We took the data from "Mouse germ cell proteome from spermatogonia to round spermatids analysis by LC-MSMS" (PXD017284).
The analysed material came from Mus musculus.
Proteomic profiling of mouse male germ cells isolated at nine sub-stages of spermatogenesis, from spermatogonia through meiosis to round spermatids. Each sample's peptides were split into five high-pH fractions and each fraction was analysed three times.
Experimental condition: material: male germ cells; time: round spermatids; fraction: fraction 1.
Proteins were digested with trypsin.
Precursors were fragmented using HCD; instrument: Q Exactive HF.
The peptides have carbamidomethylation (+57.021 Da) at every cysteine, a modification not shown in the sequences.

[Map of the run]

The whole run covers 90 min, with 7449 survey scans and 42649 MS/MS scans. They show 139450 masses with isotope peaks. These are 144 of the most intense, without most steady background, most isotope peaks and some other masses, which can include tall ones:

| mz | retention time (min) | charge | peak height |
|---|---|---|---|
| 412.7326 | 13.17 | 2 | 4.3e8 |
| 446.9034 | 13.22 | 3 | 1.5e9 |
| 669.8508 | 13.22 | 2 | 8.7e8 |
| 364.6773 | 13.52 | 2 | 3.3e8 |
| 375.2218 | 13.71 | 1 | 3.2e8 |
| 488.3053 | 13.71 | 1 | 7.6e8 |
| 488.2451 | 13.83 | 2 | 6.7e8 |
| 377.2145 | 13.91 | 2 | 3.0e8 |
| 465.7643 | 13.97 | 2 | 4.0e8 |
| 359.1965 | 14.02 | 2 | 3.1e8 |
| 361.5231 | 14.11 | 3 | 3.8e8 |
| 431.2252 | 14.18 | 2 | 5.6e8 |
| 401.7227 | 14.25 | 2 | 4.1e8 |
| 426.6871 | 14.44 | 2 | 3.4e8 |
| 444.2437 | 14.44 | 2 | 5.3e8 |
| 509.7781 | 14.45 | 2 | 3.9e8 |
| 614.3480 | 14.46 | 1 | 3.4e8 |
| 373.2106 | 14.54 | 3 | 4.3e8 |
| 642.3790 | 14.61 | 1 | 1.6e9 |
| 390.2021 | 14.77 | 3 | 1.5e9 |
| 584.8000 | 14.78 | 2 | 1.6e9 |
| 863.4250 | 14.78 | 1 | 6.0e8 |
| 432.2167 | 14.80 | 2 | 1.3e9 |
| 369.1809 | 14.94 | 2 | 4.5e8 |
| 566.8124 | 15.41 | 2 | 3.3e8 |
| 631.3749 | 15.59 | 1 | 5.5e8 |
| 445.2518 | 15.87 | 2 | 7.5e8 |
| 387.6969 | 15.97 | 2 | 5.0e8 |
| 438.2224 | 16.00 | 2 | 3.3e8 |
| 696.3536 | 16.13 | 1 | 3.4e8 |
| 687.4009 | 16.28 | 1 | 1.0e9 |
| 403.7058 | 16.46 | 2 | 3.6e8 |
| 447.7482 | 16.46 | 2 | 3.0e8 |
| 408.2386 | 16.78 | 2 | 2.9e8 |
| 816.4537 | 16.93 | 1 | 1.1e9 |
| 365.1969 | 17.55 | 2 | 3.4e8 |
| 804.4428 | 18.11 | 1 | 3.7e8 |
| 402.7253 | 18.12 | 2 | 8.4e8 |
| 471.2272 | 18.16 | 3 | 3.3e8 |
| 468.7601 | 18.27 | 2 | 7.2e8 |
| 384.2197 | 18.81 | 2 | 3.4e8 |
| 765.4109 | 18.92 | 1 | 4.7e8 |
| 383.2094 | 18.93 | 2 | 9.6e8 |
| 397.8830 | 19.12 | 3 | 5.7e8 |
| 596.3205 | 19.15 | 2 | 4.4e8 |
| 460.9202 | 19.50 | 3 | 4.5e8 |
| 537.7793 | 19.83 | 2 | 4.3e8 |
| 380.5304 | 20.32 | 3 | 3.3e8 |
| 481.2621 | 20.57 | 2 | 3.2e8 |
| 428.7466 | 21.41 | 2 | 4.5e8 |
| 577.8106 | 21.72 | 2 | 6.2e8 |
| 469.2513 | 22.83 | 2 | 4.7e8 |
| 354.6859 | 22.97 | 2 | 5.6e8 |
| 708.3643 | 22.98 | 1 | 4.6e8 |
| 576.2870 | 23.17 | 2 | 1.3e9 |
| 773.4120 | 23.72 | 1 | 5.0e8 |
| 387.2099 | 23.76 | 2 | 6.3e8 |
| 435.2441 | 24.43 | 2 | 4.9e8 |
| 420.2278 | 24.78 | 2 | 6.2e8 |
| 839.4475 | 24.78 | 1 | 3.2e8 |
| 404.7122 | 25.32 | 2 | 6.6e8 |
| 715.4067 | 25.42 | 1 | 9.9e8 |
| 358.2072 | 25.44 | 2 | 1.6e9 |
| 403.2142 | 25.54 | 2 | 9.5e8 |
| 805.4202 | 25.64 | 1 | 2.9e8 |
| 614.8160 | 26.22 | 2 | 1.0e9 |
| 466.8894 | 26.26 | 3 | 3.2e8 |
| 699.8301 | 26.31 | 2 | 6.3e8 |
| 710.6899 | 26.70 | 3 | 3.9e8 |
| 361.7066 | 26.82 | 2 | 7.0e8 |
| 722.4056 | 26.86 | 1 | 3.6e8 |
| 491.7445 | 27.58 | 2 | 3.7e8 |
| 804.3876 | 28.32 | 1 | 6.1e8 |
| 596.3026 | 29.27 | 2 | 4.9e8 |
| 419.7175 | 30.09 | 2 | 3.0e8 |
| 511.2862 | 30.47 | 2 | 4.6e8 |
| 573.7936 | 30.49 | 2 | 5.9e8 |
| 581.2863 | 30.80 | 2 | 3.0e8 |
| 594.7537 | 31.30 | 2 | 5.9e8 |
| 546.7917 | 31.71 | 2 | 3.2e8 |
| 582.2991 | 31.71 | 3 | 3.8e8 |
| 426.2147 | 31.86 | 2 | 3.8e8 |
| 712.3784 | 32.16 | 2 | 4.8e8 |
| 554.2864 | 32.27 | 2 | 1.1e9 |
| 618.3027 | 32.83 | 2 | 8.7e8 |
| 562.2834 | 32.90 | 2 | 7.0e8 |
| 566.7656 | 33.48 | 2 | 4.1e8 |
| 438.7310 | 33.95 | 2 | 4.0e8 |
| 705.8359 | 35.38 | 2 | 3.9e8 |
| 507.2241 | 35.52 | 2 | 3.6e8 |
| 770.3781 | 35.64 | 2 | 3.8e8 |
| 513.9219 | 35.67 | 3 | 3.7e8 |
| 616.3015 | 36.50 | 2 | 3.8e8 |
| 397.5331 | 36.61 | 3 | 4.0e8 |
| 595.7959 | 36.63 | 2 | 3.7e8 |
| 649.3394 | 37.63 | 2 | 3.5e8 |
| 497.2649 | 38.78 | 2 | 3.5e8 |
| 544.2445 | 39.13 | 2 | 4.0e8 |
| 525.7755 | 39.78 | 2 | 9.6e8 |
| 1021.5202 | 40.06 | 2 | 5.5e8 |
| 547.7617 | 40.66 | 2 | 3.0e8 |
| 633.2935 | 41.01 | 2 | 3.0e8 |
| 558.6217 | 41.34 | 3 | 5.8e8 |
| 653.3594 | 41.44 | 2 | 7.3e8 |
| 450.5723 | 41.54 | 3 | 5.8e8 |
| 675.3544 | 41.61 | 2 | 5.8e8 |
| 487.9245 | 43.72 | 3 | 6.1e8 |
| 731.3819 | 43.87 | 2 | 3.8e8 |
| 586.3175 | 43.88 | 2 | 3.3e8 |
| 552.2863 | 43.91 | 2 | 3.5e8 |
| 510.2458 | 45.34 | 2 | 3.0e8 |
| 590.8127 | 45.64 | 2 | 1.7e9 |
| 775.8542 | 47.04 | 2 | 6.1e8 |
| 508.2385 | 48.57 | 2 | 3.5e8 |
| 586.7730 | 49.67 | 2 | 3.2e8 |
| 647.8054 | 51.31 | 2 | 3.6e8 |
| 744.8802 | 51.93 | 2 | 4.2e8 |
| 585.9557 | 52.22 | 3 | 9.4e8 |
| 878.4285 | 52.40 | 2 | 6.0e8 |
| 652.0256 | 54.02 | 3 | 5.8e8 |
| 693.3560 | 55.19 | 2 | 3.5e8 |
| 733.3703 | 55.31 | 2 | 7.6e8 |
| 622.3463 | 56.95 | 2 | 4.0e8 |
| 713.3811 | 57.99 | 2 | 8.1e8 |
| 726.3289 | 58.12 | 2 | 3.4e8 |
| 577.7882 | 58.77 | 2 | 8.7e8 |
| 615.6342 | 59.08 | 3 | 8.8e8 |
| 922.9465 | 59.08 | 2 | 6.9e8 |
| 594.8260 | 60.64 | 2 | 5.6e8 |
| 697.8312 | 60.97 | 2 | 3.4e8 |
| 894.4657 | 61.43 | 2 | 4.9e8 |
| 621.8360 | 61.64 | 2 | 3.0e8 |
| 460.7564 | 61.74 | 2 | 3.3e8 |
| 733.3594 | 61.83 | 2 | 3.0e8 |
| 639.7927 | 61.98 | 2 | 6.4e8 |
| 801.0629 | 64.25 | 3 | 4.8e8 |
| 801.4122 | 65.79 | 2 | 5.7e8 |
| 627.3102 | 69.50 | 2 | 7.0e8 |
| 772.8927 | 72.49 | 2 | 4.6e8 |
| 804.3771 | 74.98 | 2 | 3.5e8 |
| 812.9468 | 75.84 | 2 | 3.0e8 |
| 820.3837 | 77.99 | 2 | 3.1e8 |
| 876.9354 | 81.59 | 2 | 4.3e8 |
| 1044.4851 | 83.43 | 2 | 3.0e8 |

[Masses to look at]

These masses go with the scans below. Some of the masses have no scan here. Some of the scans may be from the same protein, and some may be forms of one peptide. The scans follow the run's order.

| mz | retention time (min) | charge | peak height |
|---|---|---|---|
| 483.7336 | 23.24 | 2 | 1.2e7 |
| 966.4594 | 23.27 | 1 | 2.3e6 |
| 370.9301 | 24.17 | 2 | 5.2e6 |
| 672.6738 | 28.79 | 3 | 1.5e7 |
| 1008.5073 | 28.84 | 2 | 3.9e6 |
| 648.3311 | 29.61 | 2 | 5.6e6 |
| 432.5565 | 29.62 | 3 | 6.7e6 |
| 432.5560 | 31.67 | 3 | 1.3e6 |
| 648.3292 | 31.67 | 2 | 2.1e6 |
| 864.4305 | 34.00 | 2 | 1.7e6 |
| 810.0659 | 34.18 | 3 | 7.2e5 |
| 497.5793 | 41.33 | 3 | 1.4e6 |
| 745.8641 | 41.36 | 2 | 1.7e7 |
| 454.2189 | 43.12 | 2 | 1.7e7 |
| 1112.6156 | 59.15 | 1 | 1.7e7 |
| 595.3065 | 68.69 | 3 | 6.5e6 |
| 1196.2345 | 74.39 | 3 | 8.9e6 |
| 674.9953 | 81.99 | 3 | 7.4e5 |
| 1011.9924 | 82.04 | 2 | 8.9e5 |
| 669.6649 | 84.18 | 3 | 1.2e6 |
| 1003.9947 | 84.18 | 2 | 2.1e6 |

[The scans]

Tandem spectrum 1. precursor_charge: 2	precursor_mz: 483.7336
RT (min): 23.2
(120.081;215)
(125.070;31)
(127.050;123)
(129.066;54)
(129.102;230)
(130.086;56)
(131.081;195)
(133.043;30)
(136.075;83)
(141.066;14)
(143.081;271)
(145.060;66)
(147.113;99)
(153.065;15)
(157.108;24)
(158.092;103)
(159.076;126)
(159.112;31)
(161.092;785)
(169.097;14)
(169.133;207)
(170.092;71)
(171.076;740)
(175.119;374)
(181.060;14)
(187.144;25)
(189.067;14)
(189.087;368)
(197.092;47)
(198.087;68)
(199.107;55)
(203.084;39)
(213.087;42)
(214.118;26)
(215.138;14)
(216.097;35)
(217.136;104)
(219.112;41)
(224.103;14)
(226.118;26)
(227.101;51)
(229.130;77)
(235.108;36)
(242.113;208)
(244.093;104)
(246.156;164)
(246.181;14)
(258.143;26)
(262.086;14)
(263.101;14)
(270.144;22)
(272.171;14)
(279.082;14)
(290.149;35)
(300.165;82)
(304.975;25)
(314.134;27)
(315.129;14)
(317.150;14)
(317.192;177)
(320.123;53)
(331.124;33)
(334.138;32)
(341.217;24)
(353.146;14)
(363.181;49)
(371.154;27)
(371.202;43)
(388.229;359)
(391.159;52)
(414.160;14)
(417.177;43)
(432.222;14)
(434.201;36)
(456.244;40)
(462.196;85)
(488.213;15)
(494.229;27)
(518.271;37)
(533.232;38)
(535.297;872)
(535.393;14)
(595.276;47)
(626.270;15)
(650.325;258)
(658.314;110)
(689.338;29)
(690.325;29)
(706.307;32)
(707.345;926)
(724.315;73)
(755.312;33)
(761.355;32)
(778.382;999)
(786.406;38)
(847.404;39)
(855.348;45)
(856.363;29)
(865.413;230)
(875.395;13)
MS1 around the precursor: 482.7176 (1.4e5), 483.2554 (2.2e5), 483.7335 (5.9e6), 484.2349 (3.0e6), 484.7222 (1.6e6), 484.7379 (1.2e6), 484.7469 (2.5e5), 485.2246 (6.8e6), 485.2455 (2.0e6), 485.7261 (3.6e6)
Putative peptide: TSAGDFAAAR 0.99
Fragment ions: y1 at 175.119, y2 at 246.156, y3 at 317.192, y4 at 388.229, y5 at 535.297, y6 at 650.325, y7 at 707.345, y8 at 778.382, y9 at 865.413, b2 at 189.087, y1-H2O at 157.108, y1-NH3 at 158.092, y2-NH3 at 229.130, y3-NH3 at 300.165, y4-NH3 at 371.202, y5-NH3 at 518.271, y7-H2O at 689.338, y7-NH3 at 690.325, y8-NH3 at 761.355, y9-H2O at 847.404, b2-H2O at 171.076, b3-H2O at 242.113, b5-H2O at 414.160, a2 at 161.092, int(AG) at 129.066, int(SA-CO) at 131.081, int(SA-H2O) at 141.066, int(AA) at 143.081, int(SA) at 159.076, int(SAG-H2O) at 198.087, int(AAA) at 214.118, int(SAG) at 216.097, int(FA) at 219.112, int(DF-CO) at 235.108, int(AGD) at 244.093, int(DF) at 263.101, int(FAA) at 290.149, int(GDF) at 320.123, int(SAGD) at 331.124, int(DFA) at 334.138, int(AGDF) at 391.159, imm F at 120.081

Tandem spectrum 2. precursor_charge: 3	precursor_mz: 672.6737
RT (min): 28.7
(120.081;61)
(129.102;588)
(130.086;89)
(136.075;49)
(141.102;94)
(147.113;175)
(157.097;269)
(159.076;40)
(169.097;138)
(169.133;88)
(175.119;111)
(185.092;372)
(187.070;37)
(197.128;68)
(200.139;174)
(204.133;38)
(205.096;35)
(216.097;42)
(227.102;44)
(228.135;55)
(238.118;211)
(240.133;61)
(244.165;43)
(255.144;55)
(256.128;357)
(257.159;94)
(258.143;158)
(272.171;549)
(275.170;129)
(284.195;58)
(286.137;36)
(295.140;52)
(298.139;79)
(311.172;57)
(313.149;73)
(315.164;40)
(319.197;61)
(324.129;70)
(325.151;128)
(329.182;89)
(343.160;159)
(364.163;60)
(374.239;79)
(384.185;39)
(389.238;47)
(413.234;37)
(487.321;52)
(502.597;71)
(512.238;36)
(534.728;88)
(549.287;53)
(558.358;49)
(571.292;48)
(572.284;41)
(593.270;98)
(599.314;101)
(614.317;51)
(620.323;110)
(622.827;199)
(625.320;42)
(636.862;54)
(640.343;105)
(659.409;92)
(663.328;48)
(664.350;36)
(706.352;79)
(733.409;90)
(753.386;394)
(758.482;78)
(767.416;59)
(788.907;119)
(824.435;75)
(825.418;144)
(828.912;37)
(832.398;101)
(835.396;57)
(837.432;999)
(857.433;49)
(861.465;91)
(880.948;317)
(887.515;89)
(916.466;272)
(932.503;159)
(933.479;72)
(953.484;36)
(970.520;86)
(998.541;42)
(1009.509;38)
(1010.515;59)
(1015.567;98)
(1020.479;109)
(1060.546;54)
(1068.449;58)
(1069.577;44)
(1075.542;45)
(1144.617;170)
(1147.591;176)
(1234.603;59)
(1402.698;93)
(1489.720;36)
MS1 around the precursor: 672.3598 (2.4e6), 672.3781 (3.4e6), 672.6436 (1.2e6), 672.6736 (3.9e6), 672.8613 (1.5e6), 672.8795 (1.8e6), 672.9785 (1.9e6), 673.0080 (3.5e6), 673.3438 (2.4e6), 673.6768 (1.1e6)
Putative peptide: SPASPAPEAVQRPEPTEPR 0.99
Fragment ions: y1 at 175.119, y2 at 272.171, y5 at 599.314, y11^2+ at 640.343, y13^2+ at 753.386, y14^2+ at 788.907, y15^2+ at 837.432, y16^2+ at 880.948, y17^2+ at 916.466, b2 at 185.092, b3 at 256.128, b4 at 343.160, y2-NH3 at 255.144, y3-NH3 at 384.185, y15-NH3^2+ at 828.912, b3-H2O at 238.118, b4-H2O at 325.151, a2 at 157.097, a3 at 228.135, a4 at 315.164, int(PA-CO) at 141.102, int(AS) at 159.076, int(PA) at 169.097, int(PE) at 227.102, int(APE) at 298.139

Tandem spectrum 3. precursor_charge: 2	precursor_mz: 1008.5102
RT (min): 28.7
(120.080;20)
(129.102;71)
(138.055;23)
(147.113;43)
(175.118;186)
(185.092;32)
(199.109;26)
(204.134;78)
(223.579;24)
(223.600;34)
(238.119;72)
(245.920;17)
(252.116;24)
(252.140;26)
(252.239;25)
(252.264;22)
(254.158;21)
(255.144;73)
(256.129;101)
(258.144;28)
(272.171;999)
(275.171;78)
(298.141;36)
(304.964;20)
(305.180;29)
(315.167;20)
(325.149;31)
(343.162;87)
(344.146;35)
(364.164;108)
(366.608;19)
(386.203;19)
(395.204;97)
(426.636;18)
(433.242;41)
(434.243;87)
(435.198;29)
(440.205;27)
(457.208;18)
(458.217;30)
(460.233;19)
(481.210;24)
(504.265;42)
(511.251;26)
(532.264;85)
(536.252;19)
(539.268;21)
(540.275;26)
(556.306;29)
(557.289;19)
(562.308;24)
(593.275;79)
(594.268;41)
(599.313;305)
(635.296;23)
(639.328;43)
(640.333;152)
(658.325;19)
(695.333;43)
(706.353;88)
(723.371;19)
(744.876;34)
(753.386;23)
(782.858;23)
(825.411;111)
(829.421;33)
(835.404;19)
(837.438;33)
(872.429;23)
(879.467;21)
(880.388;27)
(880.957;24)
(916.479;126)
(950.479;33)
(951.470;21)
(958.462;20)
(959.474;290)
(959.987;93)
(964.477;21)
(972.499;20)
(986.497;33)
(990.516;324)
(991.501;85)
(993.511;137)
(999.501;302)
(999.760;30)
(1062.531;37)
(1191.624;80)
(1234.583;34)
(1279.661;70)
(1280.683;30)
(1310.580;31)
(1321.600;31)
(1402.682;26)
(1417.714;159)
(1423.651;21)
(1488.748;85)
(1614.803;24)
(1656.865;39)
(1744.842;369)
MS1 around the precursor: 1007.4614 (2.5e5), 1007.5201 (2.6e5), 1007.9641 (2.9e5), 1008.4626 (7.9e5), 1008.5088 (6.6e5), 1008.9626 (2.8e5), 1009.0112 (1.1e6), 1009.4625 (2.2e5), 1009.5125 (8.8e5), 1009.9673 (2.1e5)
Same neutral mass as scan 2, at another charge and at about the same time. The peaks in common include scan 2's y1, y2, y5, y11^2+, y13^2+, y15^2+, y16^2+ and y17^2+.
Putative peptide: SPASPAPEAVQRPEPTEPR 0.99
Fragment ions: y1 at 175.118, y2 at 272.171, y5 at 599.313, y7 at 825.411, y11 at 1279.661, y11^2+ at 640.333, y13^2+ at 753.386, y15^2+ at 837.438, y16^2+ at 880.957, y17^2+ at 916.479, b2 at 185.092, b3 at 256.129, b4 at 343.162, b6 at 511.251, b12 at 1191.624, b14 at 1417.714, b17 at 1744.842, y2-NH3 at 255.144, y8-NH3 at 964.477, y13-NH3 at 1488.748, y13-NH3^2+ at 744.876, y15-NH3 at 1656.865, y16-NH3^2+ at 872.429, b3-H2O at 238.119, b4-H2O at 325.149, a4 at 315.167, precursor-H2O^2+ at 999.501, int(PT) at 199.109, int(APE) at 298.141

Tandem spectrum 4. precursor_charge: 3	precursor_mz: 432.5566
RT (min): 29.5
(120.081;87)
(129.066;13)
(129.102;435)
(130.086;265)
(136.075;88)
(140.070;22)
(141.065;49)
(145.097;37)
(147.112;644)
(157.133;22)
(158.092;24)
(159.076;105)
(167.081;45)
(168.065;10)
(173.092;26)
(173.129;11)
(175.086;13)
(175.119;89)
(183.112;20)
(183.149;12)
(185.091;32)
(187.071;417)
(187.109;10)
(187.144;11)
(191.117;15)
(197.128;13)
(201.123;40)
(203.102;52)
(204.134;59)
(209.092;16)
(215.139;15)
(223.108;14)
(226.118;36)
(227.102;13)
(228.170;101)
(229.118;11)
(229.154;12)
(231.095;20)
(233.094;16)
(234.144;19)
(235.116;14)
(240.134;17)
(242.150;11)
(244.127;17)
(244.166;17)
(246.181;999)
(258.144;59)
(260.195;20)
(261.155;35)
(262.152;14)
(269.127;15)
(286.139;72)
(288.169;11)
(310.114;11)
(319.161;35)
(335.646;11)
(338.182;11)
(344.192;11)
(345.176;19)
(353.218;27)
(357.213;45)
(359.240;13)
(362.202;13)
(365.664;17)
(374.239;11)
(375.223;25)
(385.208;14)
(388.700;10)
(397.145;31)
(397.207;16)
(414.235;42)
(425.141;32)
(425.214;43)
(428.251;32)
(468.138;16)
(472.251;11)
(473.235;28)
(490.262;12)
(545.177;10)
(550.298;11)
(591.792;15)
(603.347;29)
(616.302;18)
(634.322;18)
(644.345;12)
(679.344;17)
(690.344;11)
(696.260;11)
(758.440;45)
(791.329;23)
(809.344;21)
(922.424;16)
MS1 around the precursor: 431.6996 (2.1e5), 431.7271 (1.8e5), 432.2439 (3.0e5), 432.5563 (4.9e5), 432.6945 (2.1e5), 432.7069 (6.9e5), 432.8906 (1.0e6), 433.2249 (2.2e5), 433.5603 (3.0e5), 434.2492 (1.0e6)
Putative peptide: IN(+0.98)GDHPSSLLNK 0.99
Fragment ions: y1 at 147.112, y2 at 261.155, y3 at 374.239, y4^2+ at 244.166, y7 at 758.440, y11^2+ at 591.792, b2 at 229.118, b3 at 286.139, b8 at 809.344, b9 at 922.424, y1-H2O at 129.102, y1-NH3 at 130.086, y2-NH3 at 244.127, y3-NH3 at 357.213, b8-H2O at 791.329, a2 at 201.123, a3 at 258.144, int(GDH) at 310.114, int(PSSL) at 385.208, int(N(+0.98)GDH) at 425.141, int(SLLN) at 428.251

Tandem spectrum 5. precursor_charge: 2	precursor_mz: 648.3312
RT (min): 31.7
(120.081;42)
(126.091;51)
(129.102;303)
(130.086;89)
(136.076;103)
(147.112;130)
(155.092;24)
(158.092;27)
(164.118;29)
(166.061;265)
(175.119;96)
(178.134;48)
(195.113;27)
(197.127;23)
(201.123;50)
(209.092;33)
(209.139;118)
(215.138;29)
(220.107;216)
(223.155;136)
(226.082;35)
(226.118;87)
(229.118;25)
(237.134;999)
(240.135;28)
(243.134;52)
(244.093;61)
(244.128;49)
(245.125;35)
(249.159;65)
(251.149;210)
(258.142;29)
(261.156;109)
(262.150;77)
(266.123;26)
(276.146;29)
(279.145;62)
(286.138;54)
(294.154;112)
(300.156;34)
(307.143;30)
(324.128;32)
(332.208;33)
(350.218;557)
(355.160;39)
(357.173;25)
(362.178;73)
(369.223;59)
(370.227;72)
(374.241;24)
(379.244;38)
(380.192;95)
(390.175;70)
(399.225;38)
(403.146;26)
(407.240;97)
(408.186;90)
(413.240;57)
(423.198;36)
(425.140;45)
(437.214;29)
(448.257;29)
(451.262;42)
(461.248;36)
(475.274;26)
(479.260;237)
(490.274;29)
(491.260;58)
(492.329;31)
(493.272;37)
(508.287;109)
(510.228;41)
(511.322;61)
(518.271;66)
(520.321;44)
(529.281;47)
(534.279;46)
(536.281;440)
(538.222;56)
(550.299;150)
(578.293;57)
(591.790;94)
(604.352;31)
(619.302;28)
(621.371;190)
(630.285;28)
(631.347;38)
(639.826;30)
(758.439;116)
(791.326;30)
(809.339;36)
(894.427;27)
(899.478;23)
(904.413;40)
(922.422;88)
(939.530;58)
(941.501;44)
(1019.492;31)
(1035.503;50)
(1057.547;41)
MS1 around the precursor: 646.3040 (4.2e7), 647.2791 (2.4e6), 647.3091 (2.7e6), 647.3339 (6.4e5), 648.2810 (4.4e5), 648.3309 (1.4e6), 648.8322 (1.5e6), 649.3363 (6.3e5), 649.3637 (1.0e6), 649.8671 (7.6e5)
The same neutral mass as scan 4, at another charge, but 2 min later. The peaks in common include scan 4's b3, b8, b9, y1, y2, y3, y7 and y11^2+.
Putative peptide: IN(+0.98)GDHPSSLLNK 0.90
Fragment ions: y1 at 147.112, y2 at 261.156, y3 at 374.241, y7 at 758.439, y8^2+ at 448.257, y10^2+ at 534.279, y11^2+ at 591.790, b2 at 229.118, b3 at 286.138, b5 at 538.222, b8 at 809.339, b9 at 922.422, b10 at 1035.503, y1-H2O at 129.102, y1-NH3 at 130.086, y2-NH3 at 244.128, b8-H2O at 791.326, b9-H2O at 904.413, a2 at 201.123, a3 at 258.142, a5 at 510.228, a9 at 894.427, precursor-NH3^2+ at 639.826

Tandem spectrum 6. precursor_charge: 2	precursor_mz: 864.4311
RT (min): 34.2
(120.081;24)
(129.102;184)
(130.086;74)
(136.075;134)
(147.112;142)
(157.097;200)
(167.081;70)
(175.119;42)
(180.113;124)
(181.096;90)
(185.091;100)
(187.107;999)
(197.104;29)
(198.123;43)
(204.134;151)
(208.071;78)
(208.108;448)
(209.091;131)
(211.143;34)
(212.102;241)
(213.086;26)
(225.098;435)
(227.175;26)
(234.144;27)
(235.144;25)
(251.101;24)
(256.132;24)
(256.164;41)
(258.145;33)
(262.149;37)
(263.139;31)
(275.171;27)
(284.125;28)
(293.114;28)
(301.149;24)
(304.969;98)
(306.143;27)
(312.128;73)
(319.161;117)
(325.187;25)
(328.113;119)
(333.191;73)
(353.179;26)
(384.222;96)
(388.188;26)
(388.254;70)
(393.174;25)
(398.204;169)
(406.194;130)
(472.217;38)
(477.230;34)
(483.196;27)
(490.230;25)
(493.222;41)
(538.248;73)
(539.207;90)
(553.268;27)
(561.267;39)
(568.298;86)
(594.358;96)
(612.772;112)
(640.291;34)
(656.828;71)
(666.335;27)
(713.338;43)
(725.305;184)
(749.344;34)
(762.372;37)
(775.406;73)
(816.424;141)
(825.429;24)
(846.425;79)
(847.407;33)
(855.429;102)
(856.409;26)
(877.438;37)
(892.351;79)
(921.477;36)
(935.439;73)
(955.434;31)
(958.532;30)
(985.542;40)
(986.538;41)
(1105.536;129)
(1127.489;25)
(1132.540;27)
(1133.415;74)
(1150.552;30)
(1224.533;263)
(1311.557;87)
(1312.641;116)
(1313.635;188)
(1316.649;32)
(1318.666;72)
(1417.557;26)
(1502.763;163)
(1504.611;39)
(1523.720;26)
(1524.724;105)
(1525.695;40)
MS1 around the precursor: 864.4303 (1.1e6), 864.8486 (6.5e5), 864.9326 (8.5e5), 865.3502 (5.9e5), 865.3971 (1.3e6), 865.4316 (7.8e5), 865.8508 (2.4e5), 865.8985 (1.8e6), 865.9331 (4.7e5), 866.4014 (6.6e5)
Putative peptide: QPPSPASKPLPDDPNPA 0.99
Fragment ions: y2 at 187.107, y3 at 301.149, y4 at 398.204, y7 at 725.305, y9 at 935.439, y11 at 1150.552, y13 at 1318.666, y15 at 1502.763, y3-NH3 at 284.125, b2-H2O at 208.108, b2-NH3 at 209.091, b3-NH3 at 306.143, b4-NH3 at 393.174, b5-NH3 at 490.230, b6-NH3 at 561.267, b8-H2O at 775.406, b10-H2O at 985.542, b10-NH3 at 986.538, b13-H2O at 1312.641, b13-NH3 at 1313.635, b13-H2O^2+ at 656.828, b15-H2O at 1523.720, b15-NH3 at 1524.724, b15-H2O^2+ at 762.372, a2 at 198.123, precursor-H2O^2+ at 855.429, int(PDD) at 328.113, int(PSPA) at 353.179, int(PASK) at 384.222, int(PLPDD) at 538.248, int(PDDPN) at 539.207, int(PASKPL) at 594.358
Another precursor seems to contribute: VGVYSPGDNQHQDWK [z=2] - y1 at 147.112, b2 at 157.097, b3 at 256.164, y2 at 333.191, y5 at 713.338, y7 at 955.434, y9 at 1127.489, y10 at 1224.533

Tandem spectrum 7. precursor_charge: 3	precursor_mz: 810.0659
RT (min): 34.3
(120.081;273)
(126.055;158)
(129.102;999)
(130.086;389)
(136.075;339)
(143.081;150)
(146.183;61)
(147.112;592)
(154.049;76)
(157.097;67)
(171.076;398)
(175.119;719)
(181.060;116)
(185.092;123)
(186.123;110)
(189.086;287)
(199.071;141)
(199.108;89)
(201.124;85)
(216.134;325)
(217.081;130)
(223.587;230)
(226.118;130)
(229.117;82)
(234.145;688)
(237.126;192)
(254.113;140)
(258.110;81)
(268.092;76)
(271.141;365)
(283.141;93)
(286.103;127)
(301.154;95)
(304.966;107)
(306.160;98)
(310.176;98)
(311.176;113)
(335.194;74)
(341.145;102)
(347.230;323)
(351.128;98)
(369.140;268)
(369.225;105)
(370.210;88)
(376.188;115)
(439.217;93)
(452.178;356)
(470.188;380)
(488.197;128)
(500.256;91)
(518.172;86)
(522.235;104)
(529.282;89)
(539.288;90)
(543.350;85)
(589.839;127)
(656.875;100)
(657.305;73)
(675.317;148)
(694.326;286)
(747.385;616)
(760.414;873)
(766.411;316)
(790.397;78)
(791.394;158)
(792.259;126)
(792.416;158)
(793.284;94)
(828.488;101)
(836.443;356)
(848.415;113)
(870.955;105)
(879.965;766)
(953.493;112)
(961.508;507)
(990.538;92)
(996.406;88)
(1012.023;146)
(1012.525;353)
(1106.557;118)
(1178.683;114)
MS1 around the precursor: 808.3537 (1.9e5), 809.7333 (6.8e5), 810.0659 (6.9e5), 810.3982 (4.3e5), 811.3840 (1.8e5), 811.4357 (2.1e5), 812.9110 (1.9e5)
Putative peptide: ESSTTYSTEEKENIREPVISK selected as M+1 0.99
Fragment ions: y1 at 147.112, y2 at 234.145, y3 at 347.230, y5 at 543.350, y7 at 828.488, y11^2+ at 656.875, y14^2+ at 836.443, y15^2+ at 879.965, y16^2+ at 961.508, y17^2+ at 1012.023, b2 at 217.081, y1-H2O at 129.102, y1-NH3 at 130.086, y2-H2O at 216.134, y15-H2O^2+ at 870.955, b2-H2O at 199.071, b3-H2O at 286.103, b5-H2O at 488.197, a2 at 189.086, imm Y at 136.075, y17^2+ M+1 at 1012.525

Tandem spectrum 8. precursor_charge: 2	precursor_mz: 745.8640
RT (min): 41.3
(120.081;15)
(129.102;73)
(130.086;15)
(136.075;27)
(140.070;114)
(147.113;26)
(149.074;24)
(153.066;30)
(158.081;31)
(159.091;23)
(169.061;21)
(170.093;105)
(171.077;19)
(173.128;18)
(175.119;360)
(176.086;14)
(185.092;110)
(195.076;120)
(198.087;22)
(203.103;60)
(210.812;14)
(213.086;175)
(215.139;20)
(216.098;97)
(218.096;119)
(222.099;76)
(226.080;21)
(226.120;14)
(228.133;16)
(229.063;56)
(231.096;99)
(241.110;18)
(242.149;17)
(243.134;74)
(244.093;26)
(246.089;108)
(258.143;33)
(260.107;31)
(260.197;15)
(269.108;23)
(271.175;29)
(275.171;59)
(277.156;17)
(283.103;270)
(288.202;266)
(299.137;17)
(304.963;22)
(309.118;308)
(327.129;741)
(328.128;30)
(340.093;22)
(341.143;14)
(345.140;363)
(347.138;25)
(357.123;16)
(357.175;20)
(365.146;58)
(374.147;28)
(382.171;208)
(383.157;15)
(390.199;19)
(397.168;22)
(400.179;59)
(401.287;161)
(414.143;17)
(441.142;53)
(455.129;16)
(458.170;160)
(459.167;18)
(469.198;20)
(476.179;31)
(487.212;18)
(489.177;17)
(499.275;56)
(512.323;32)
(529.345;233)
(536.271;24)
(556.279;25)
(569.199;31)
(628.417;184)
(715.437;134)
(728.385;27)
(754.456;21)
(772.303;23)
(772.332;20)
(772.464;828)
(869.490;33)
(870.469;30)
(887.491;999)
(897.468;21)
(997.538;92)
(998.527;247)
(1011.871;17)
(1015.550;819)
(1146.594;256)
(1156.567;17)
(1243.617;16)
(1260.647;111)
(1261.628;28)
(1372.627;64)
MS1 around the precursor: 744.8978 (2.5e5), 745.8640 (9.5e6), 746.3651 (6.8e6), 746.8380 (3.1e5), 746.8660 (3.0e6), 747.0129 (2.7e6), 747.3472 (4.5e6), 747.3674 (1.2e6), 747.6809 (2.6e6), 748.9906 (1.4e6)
Putative peptide: ETNMQDGSVQIIR 0.99
Fragment ions: y1 at 175.119, y2 at 288.202, y3 at 401.287, y4 at 529.345, y5 at 628.417, y6 at 715.437, y7 at 772.464, y8 at 887.491, y9 at 1015.550, y10 at 1146.594, b2 at 231.096, b3 at 345.140, b4 at 476.179, y2-NH3 at 271.175, y4-NH3 at 512.323, y7-H2O at 754.456, y8-H2O at 869.490, y8-NH3 at 870.469, y9-H2O at 997.538, y9-NH3 at 998.527, y9-H2O^2+ at 499.275, y11-NH3 at 1243.617, b2-H2O at 213.086, b3-H2O at 327.129, b4-H2O at 458.170, a2 at 203.103, int(TN-H2O) at 198.087, int(TN) at 216.098, int(NM-CO) at 218.096, int(VQ) at 228.133, int(QI) at 242.149, int(QD) at 244.093, int(NM) at 246.089, int(MQ) at 260.107, int(TNM) at 347.138, int(NMQ) at 374.147, int(NMQD) at 489.177

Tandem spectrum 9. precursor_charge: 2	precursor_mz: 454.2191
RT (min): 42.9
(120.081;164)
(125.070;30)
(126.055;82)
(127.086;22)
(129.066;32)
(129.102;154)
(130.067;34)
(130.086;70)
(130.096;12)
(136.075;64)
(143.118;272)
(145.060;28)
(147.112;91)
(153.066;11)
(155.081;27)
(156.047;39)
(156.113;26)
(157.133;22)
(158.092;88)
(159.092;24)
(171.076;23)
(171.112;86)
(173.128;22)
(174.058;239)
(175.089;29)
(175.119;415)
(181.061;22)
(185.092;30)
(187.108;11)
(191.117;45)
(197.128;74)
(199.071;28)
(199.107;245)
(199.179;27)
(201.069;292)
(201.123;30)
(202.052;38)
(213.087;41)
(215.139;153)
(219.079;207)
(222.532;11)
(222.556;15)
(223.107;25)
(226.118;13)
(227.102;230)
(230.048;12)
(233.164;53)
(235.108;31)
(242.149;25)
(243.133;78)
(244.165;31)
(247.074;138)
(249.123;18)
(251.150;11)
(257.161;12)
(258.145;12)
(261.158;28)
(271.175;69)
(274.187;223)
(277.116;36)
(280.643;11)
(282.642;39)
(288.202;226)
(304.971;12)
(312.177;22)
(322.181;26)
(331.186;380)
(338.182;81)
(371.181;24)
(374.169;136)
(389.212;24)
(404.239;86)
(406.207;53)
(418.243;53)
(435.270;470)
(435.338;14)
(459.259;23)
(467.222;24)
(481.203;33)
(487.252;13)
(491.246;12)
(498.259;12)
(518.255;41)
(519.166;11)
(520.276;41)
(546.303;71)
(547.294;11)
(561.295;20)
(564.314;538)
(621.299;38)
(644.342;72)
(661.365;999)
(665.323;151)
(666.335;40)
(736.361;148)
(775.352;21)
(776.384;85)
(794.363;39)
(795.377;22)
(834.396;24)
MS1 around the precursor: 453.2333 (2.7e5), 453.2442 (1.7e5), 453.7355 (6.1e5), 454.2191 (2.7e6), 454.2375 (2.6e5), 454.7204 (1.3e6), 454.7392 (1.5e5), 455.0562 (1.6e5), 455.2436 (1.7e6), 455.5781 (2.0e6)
Putative peptide: MDPEFIR 0.99
Fragment ions: y1 at 175.119, y2 at 288.202, y3 at 435.270, y4 at 564.314, y5 at 661.365, y5^2+ at 331.186, b2 at 247.074, y1-NH3 at 158.092, y2-NH3 at 271.175, y3-NH3 at 418.243, y4-H2O at 546.303, y5-NH3 at 644.342, y5-H2O^2+ at 322.181, a2 at 219.079, int(DP-CO) at 185.092, int(PE-CO) at 199.107, int(DP) at 213.087, int(PE) at 227.102, int(FI-CO) at 233.164, int(EF-CO) at 249.123, int(FI) at 261.158, int(EF) at 277.116, int(PEF) at 374.169, int(PEFI) at 487.252, imm F at 120.081

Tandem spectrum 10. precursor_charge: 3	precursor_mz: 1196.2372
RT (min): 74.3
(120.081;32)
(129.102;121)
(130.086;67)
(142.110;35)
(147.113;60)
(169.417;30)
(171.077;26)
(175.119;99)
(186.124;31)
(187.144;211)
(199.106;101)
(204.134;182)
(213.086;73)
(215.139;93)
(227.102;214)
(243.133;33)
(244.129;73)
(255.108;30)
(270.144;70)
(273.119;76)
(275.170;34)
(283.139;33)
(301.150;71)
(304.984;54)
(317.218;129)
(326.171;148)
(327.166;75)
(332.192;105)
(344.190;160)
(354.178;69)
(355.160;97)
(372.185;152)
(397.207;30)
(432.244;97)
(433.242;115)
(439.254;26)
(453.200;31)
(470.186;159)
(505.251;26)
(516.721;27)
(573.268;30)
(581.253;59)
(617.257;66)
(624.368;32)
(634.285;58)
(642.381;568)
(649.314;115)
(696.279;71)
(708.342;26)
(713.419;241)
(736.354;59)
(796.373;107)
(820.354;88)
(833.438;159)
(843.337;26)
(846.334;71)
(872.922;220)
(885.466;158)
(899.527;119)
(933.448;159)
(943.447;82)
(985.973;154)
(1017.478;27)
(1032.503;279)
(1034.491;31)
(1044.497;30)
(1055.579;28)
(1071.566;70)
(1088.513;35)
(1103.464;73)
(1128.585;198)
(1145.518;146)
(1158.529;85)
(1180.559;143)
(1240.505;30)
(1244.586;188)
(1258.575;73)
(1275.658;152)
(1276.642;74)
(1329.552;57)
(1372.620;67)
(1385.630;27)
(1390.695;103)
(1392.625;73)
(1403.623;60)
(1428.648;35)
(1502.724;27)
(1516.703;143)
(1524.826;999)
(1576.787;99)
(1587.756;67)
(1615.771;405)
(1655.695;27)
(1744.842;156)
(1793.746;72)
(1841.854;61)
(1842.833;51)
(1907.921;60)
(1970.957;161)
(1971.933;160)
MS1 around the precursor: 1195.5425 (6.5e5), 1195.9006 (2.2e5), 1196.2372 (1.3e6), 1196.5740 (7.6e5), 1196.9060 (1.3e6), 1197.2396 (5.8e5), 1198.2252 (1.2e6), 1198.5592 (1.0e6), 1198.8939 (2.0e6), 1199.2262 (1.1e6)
Putative peptide: SGVGAPDPGAAHAEGELVPEPEQDFGGDSVAPLDLGK selected as M+1 0.99
Fragment ions: y1 at 147.113, y2 at 204.134, y3 at 317.218, y4 at 432.244, y6 at 642.381, y7 at 713.419, y9 at 899.527, y11 at 1071.566, y12 at 1128.585, y13 at 1275.658, y14 at 1390.695, y17 at 1744.842, y17^2+ at 872.922, y19 at 1970.957, y19^2+ at 985.973, b3 at 244.129, b4 at 301.150, b5 at 372.185, b12 at 1017.478, b13 at 1088.513, b16 at 1403.623, b17 at 1516.703, b18 at 1615.771, b20 at 1841.854, b22^2+ at 1034.491, y1-H2O at 129.102, y1-NH3 at 130.086, y2-H2O at 186.124, y6-H2O at 624.368, b4-H2O at 283.139, b5-H2O at 354.178, b30-NH3^2+ at 1428.648, int(VPE) at 326.171, int(PEQ) at 355.160, int(APLD) at 397.207, int(ELVP) at 439.254, int(PEPE) at 453.200, int(PEQD) at 470.186, int(PGAAHA) at 505.251, int(PEPEQ) at 581.253, int(PEQDF) at 617.257, int(PEPEQD) at 696.279, imm F at 120.081

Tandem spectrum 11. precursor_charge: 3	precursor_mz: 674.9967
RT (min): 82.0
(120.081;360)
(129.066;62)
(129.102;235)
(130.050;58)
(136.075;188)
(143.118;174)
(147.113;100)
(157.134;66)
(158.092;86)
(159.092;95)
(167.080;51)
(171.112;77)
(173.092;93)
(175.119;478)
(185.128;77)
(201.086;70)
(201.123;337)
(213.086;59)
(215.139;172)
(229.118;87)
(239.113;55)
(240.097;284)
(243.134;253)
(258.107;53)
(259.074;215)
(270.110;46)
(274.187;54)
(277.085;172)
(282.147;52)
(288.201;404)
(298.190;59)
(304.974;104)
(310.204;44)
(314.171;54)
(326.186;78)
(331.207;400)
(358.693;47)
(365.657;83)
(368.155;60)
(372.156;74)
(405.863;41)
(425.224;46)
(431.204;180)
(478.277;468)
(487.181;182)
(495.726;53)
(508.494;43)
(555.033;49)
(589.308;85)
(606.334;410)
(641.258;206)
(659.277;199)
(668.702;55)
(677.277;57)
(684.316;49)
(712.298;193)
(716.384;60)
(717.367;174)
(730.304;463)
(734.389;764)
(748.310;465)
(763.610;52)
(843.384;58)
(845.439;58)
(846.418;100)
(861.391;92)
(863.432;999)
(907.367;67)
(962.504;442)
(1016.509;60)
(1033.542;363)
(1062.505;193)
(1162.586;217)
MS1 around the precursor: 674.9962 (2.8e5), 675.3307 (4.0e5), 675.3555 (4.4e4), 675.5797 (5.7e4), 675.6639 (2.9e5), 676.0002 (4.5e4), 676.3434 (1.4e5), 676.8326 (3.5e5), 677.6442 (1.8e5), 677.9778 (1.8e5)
Putative peptide: EM(+15.99)LDATALEAVEQQFGVR 0.99
Fragment ions: y1 at 175.119, y2 at 274.187, y3 at 331.207, y4 at 478.277, y5 at 606.334, y6 at 734.389, y7 at 863.432, y8 at 962.504, y9 at 1033.542, y10 at 1162.586, b2 at 277.085, b6 at 677.277, b7 at 748.310, b8 at 861.391, y1-NH3 at 158.092, y5-NH3 at 589.308, y6-NH3 at 717.367, y7-NH3 at 846.418, y9-NH3 at 1016.509, b2-CH4SO at 213.086, b2-H2O at 259.074, b3-H2O at 372.156, b4-H2O at 487.181, b6-H2O at 659.277, b7-CH4SO at 684.316, b7-H2O at 730.304, b8-H2O at 843.384, int(AV-CO) at 143.118, int(AL-CO) at 157.134, int(AV) at 171.112, int(AT) at 173.092, int(AL) at 185.128, int(EA) at 201.086, int(LD-CO) at 201.123, int(LE-CO) at 215.139, int(LD) at 229.118, int(EQ-H2O) at 240.097, int(LE) at 243.134, int(EQ) at 258.107, int(ALE) at 314.171, imm F at 120.081

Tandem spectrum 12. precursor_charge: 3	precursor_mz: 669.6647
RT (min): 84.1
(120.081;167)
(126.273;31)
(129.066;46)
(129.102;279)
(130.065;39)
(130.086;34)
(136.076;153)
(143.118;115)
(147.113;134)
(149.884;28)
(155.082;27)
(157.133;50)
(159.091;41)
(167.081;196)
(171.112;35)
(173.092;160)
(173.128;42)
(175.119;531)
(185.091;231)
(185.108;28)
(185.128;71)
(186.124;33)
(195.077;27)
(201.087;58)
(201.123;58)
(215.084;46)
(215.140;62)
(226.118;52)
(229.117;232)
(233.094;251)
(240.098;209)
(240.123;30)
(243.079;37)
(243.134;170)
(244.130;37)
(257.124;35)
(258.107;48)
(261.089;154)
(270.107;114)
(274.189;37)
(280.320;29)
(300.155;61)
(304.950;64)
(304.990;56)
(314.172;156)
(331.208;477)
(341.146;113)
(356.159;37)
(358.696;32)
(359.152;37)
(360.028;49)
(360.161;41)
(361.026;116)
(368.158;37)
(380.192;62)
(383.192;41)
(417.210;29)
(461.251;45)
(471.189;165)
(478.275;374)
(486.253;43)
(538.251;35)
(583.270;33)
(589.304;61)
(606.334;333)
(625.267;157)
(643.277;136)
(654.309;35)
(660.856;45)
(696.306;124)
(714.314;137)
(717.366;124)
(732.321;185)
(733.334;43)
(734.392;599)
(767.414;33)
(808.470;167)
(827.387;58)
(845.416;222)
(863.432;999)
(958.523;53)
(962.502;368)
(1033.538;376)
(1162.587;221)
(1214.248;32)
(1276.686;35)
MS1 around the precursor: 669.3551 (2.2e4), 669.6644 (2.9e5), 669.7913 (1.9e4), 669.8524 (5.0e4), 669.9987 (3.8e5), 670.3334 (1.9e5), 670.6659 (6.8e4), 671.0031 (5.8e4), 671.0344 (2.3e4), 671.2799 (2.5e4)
Compared with scan 11, the neutral mass is about 16.00 Da lighter. Recurring here: that scan's y3, y4, y5, y6, y7, y8, y9 and y10. Shifted by that mass: scan 11's b2 to 261.089, b7 to 732.321.
Putative peptide: EMLDATALEAVEQQFGVR 0.99
Fragment ions: y1 at 175.119, y2 at 274.189, y3 at 331.208, y4 at 478.275, y5 at 606.334, y6 at 734.392, y7 at 863.432, y8 at 962.502, y9 at 1033.538, y10 at 1162.587, b2 at 261.089, b7 at 732.321, y4-NH3 at 461.251, y5-NH3 at 589.304, y6-NH3 at 717.366, b2-H2O at 243.079, b3-H2O at 356.159, b4-H2O at 471.189, b6-H2O at 643.277, b7-H2O at 714.314, b8-H2O at 827.387, a2 at 233.094, int(AV-CO) at 143.118, int(AT-H2O) at 155.082, int(AL-CO) at 157.133, int(AV) at 171.112, int(AT) at 173.092, int(AL) at 185.128, int(EA) at 201.087, int(LD-CO) at 201.123, int(LE-CO) at 215.140, int(ATA-H2O) at 226.118, int(LD) at 229.117, int(EQ-H2O) at 240.098, int(LE) at 243.134, int(ATA) at 244.130, int(QQ) at 257.124, int(EQ) at 258.107, int(LDA) at 300.155, int(ALE) at 314.172, int(MLD) at 360.161, imm F at 120.081

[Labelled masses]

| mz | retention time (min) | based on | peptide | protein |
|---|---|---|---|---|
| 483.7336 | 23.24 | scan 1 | TSAGDFAAAR | Dnaaf2 |
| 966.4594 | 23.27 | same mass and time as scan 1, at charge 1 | TSAGDFAAAR | Dnaaf2 |
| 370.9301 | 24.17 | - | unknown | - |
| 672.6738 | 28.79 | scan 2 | SPASPAPEAVQRPEPTEPR | Dnaaf2 |
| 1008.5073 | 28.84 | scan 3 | SPASPAPEAVQRPEPTEPR | Dnaaf2 |
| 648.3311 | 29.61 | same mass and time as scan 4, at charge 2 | IN(+0.98)GDHPSSLLNK | Dnaaf2 |
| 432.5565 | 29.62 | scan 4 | IN(+0.98)GDHPSSLLNK | Dnaaf2 |
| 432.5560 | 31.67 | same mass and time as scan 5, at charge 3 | IN(+0.98)GDHPSSLLNK | Dnaaf2 |
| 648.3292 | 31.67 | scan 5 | IN(+0.98)GDHPSSLLNK | Dnaaf2 |
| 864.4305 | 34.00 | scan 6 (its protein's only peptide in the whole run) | QPPSPASKPLPDDPNPA | Nfkbib (rests on one peptide) |
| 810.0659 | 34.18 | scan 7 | ESSTTYSTEEKENIREPVISK selected as M+1 | Dnaaf2 |
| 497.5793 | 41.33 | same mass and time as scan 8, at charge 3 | ETNMQDGSVQIIR | Dnaaf2 |
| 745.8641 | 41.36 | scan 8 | ETNMQDGSVQIIR | Dnaaf2 |
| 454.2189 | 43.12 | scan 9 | MDPEFIR | Dnaaf2 |
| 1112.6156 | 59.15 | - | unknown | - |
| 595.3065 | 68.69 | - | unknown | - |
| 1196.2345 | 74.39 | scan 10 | SGVGAPDPGAAHAEGELVPEPEQDFGGDSVAPLDLGK selected as M+1 | Dnaaf2 |
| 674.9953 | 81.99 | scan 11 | EM(+15.99)LDATALEAVEQQFGVR | Dnaaf2 |
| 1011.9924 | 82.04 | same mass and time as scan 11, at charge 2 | EM(+15.99)LDATALEAVEQQFGVR | Dnaaf2 |
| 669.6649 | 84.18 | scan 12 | EMLDATALEAVEQQFGVR | Dnaaf2 |
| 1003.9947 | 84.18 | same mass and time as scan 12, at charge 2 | EMLDATALEAVEQQFGVR | Dnaaf2 |

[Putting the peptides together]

- Scans 1, 2, 3, 4, 5, 7, 8, 9, 10, 11 and 12: 8 peptides of Protein kintoun (Dnaaf2, Q8BPI1). These scans cover residues 161-178, 240-258, 381-390, 405-441, 727-754, 758-769 and 783-795 of its 814 residues.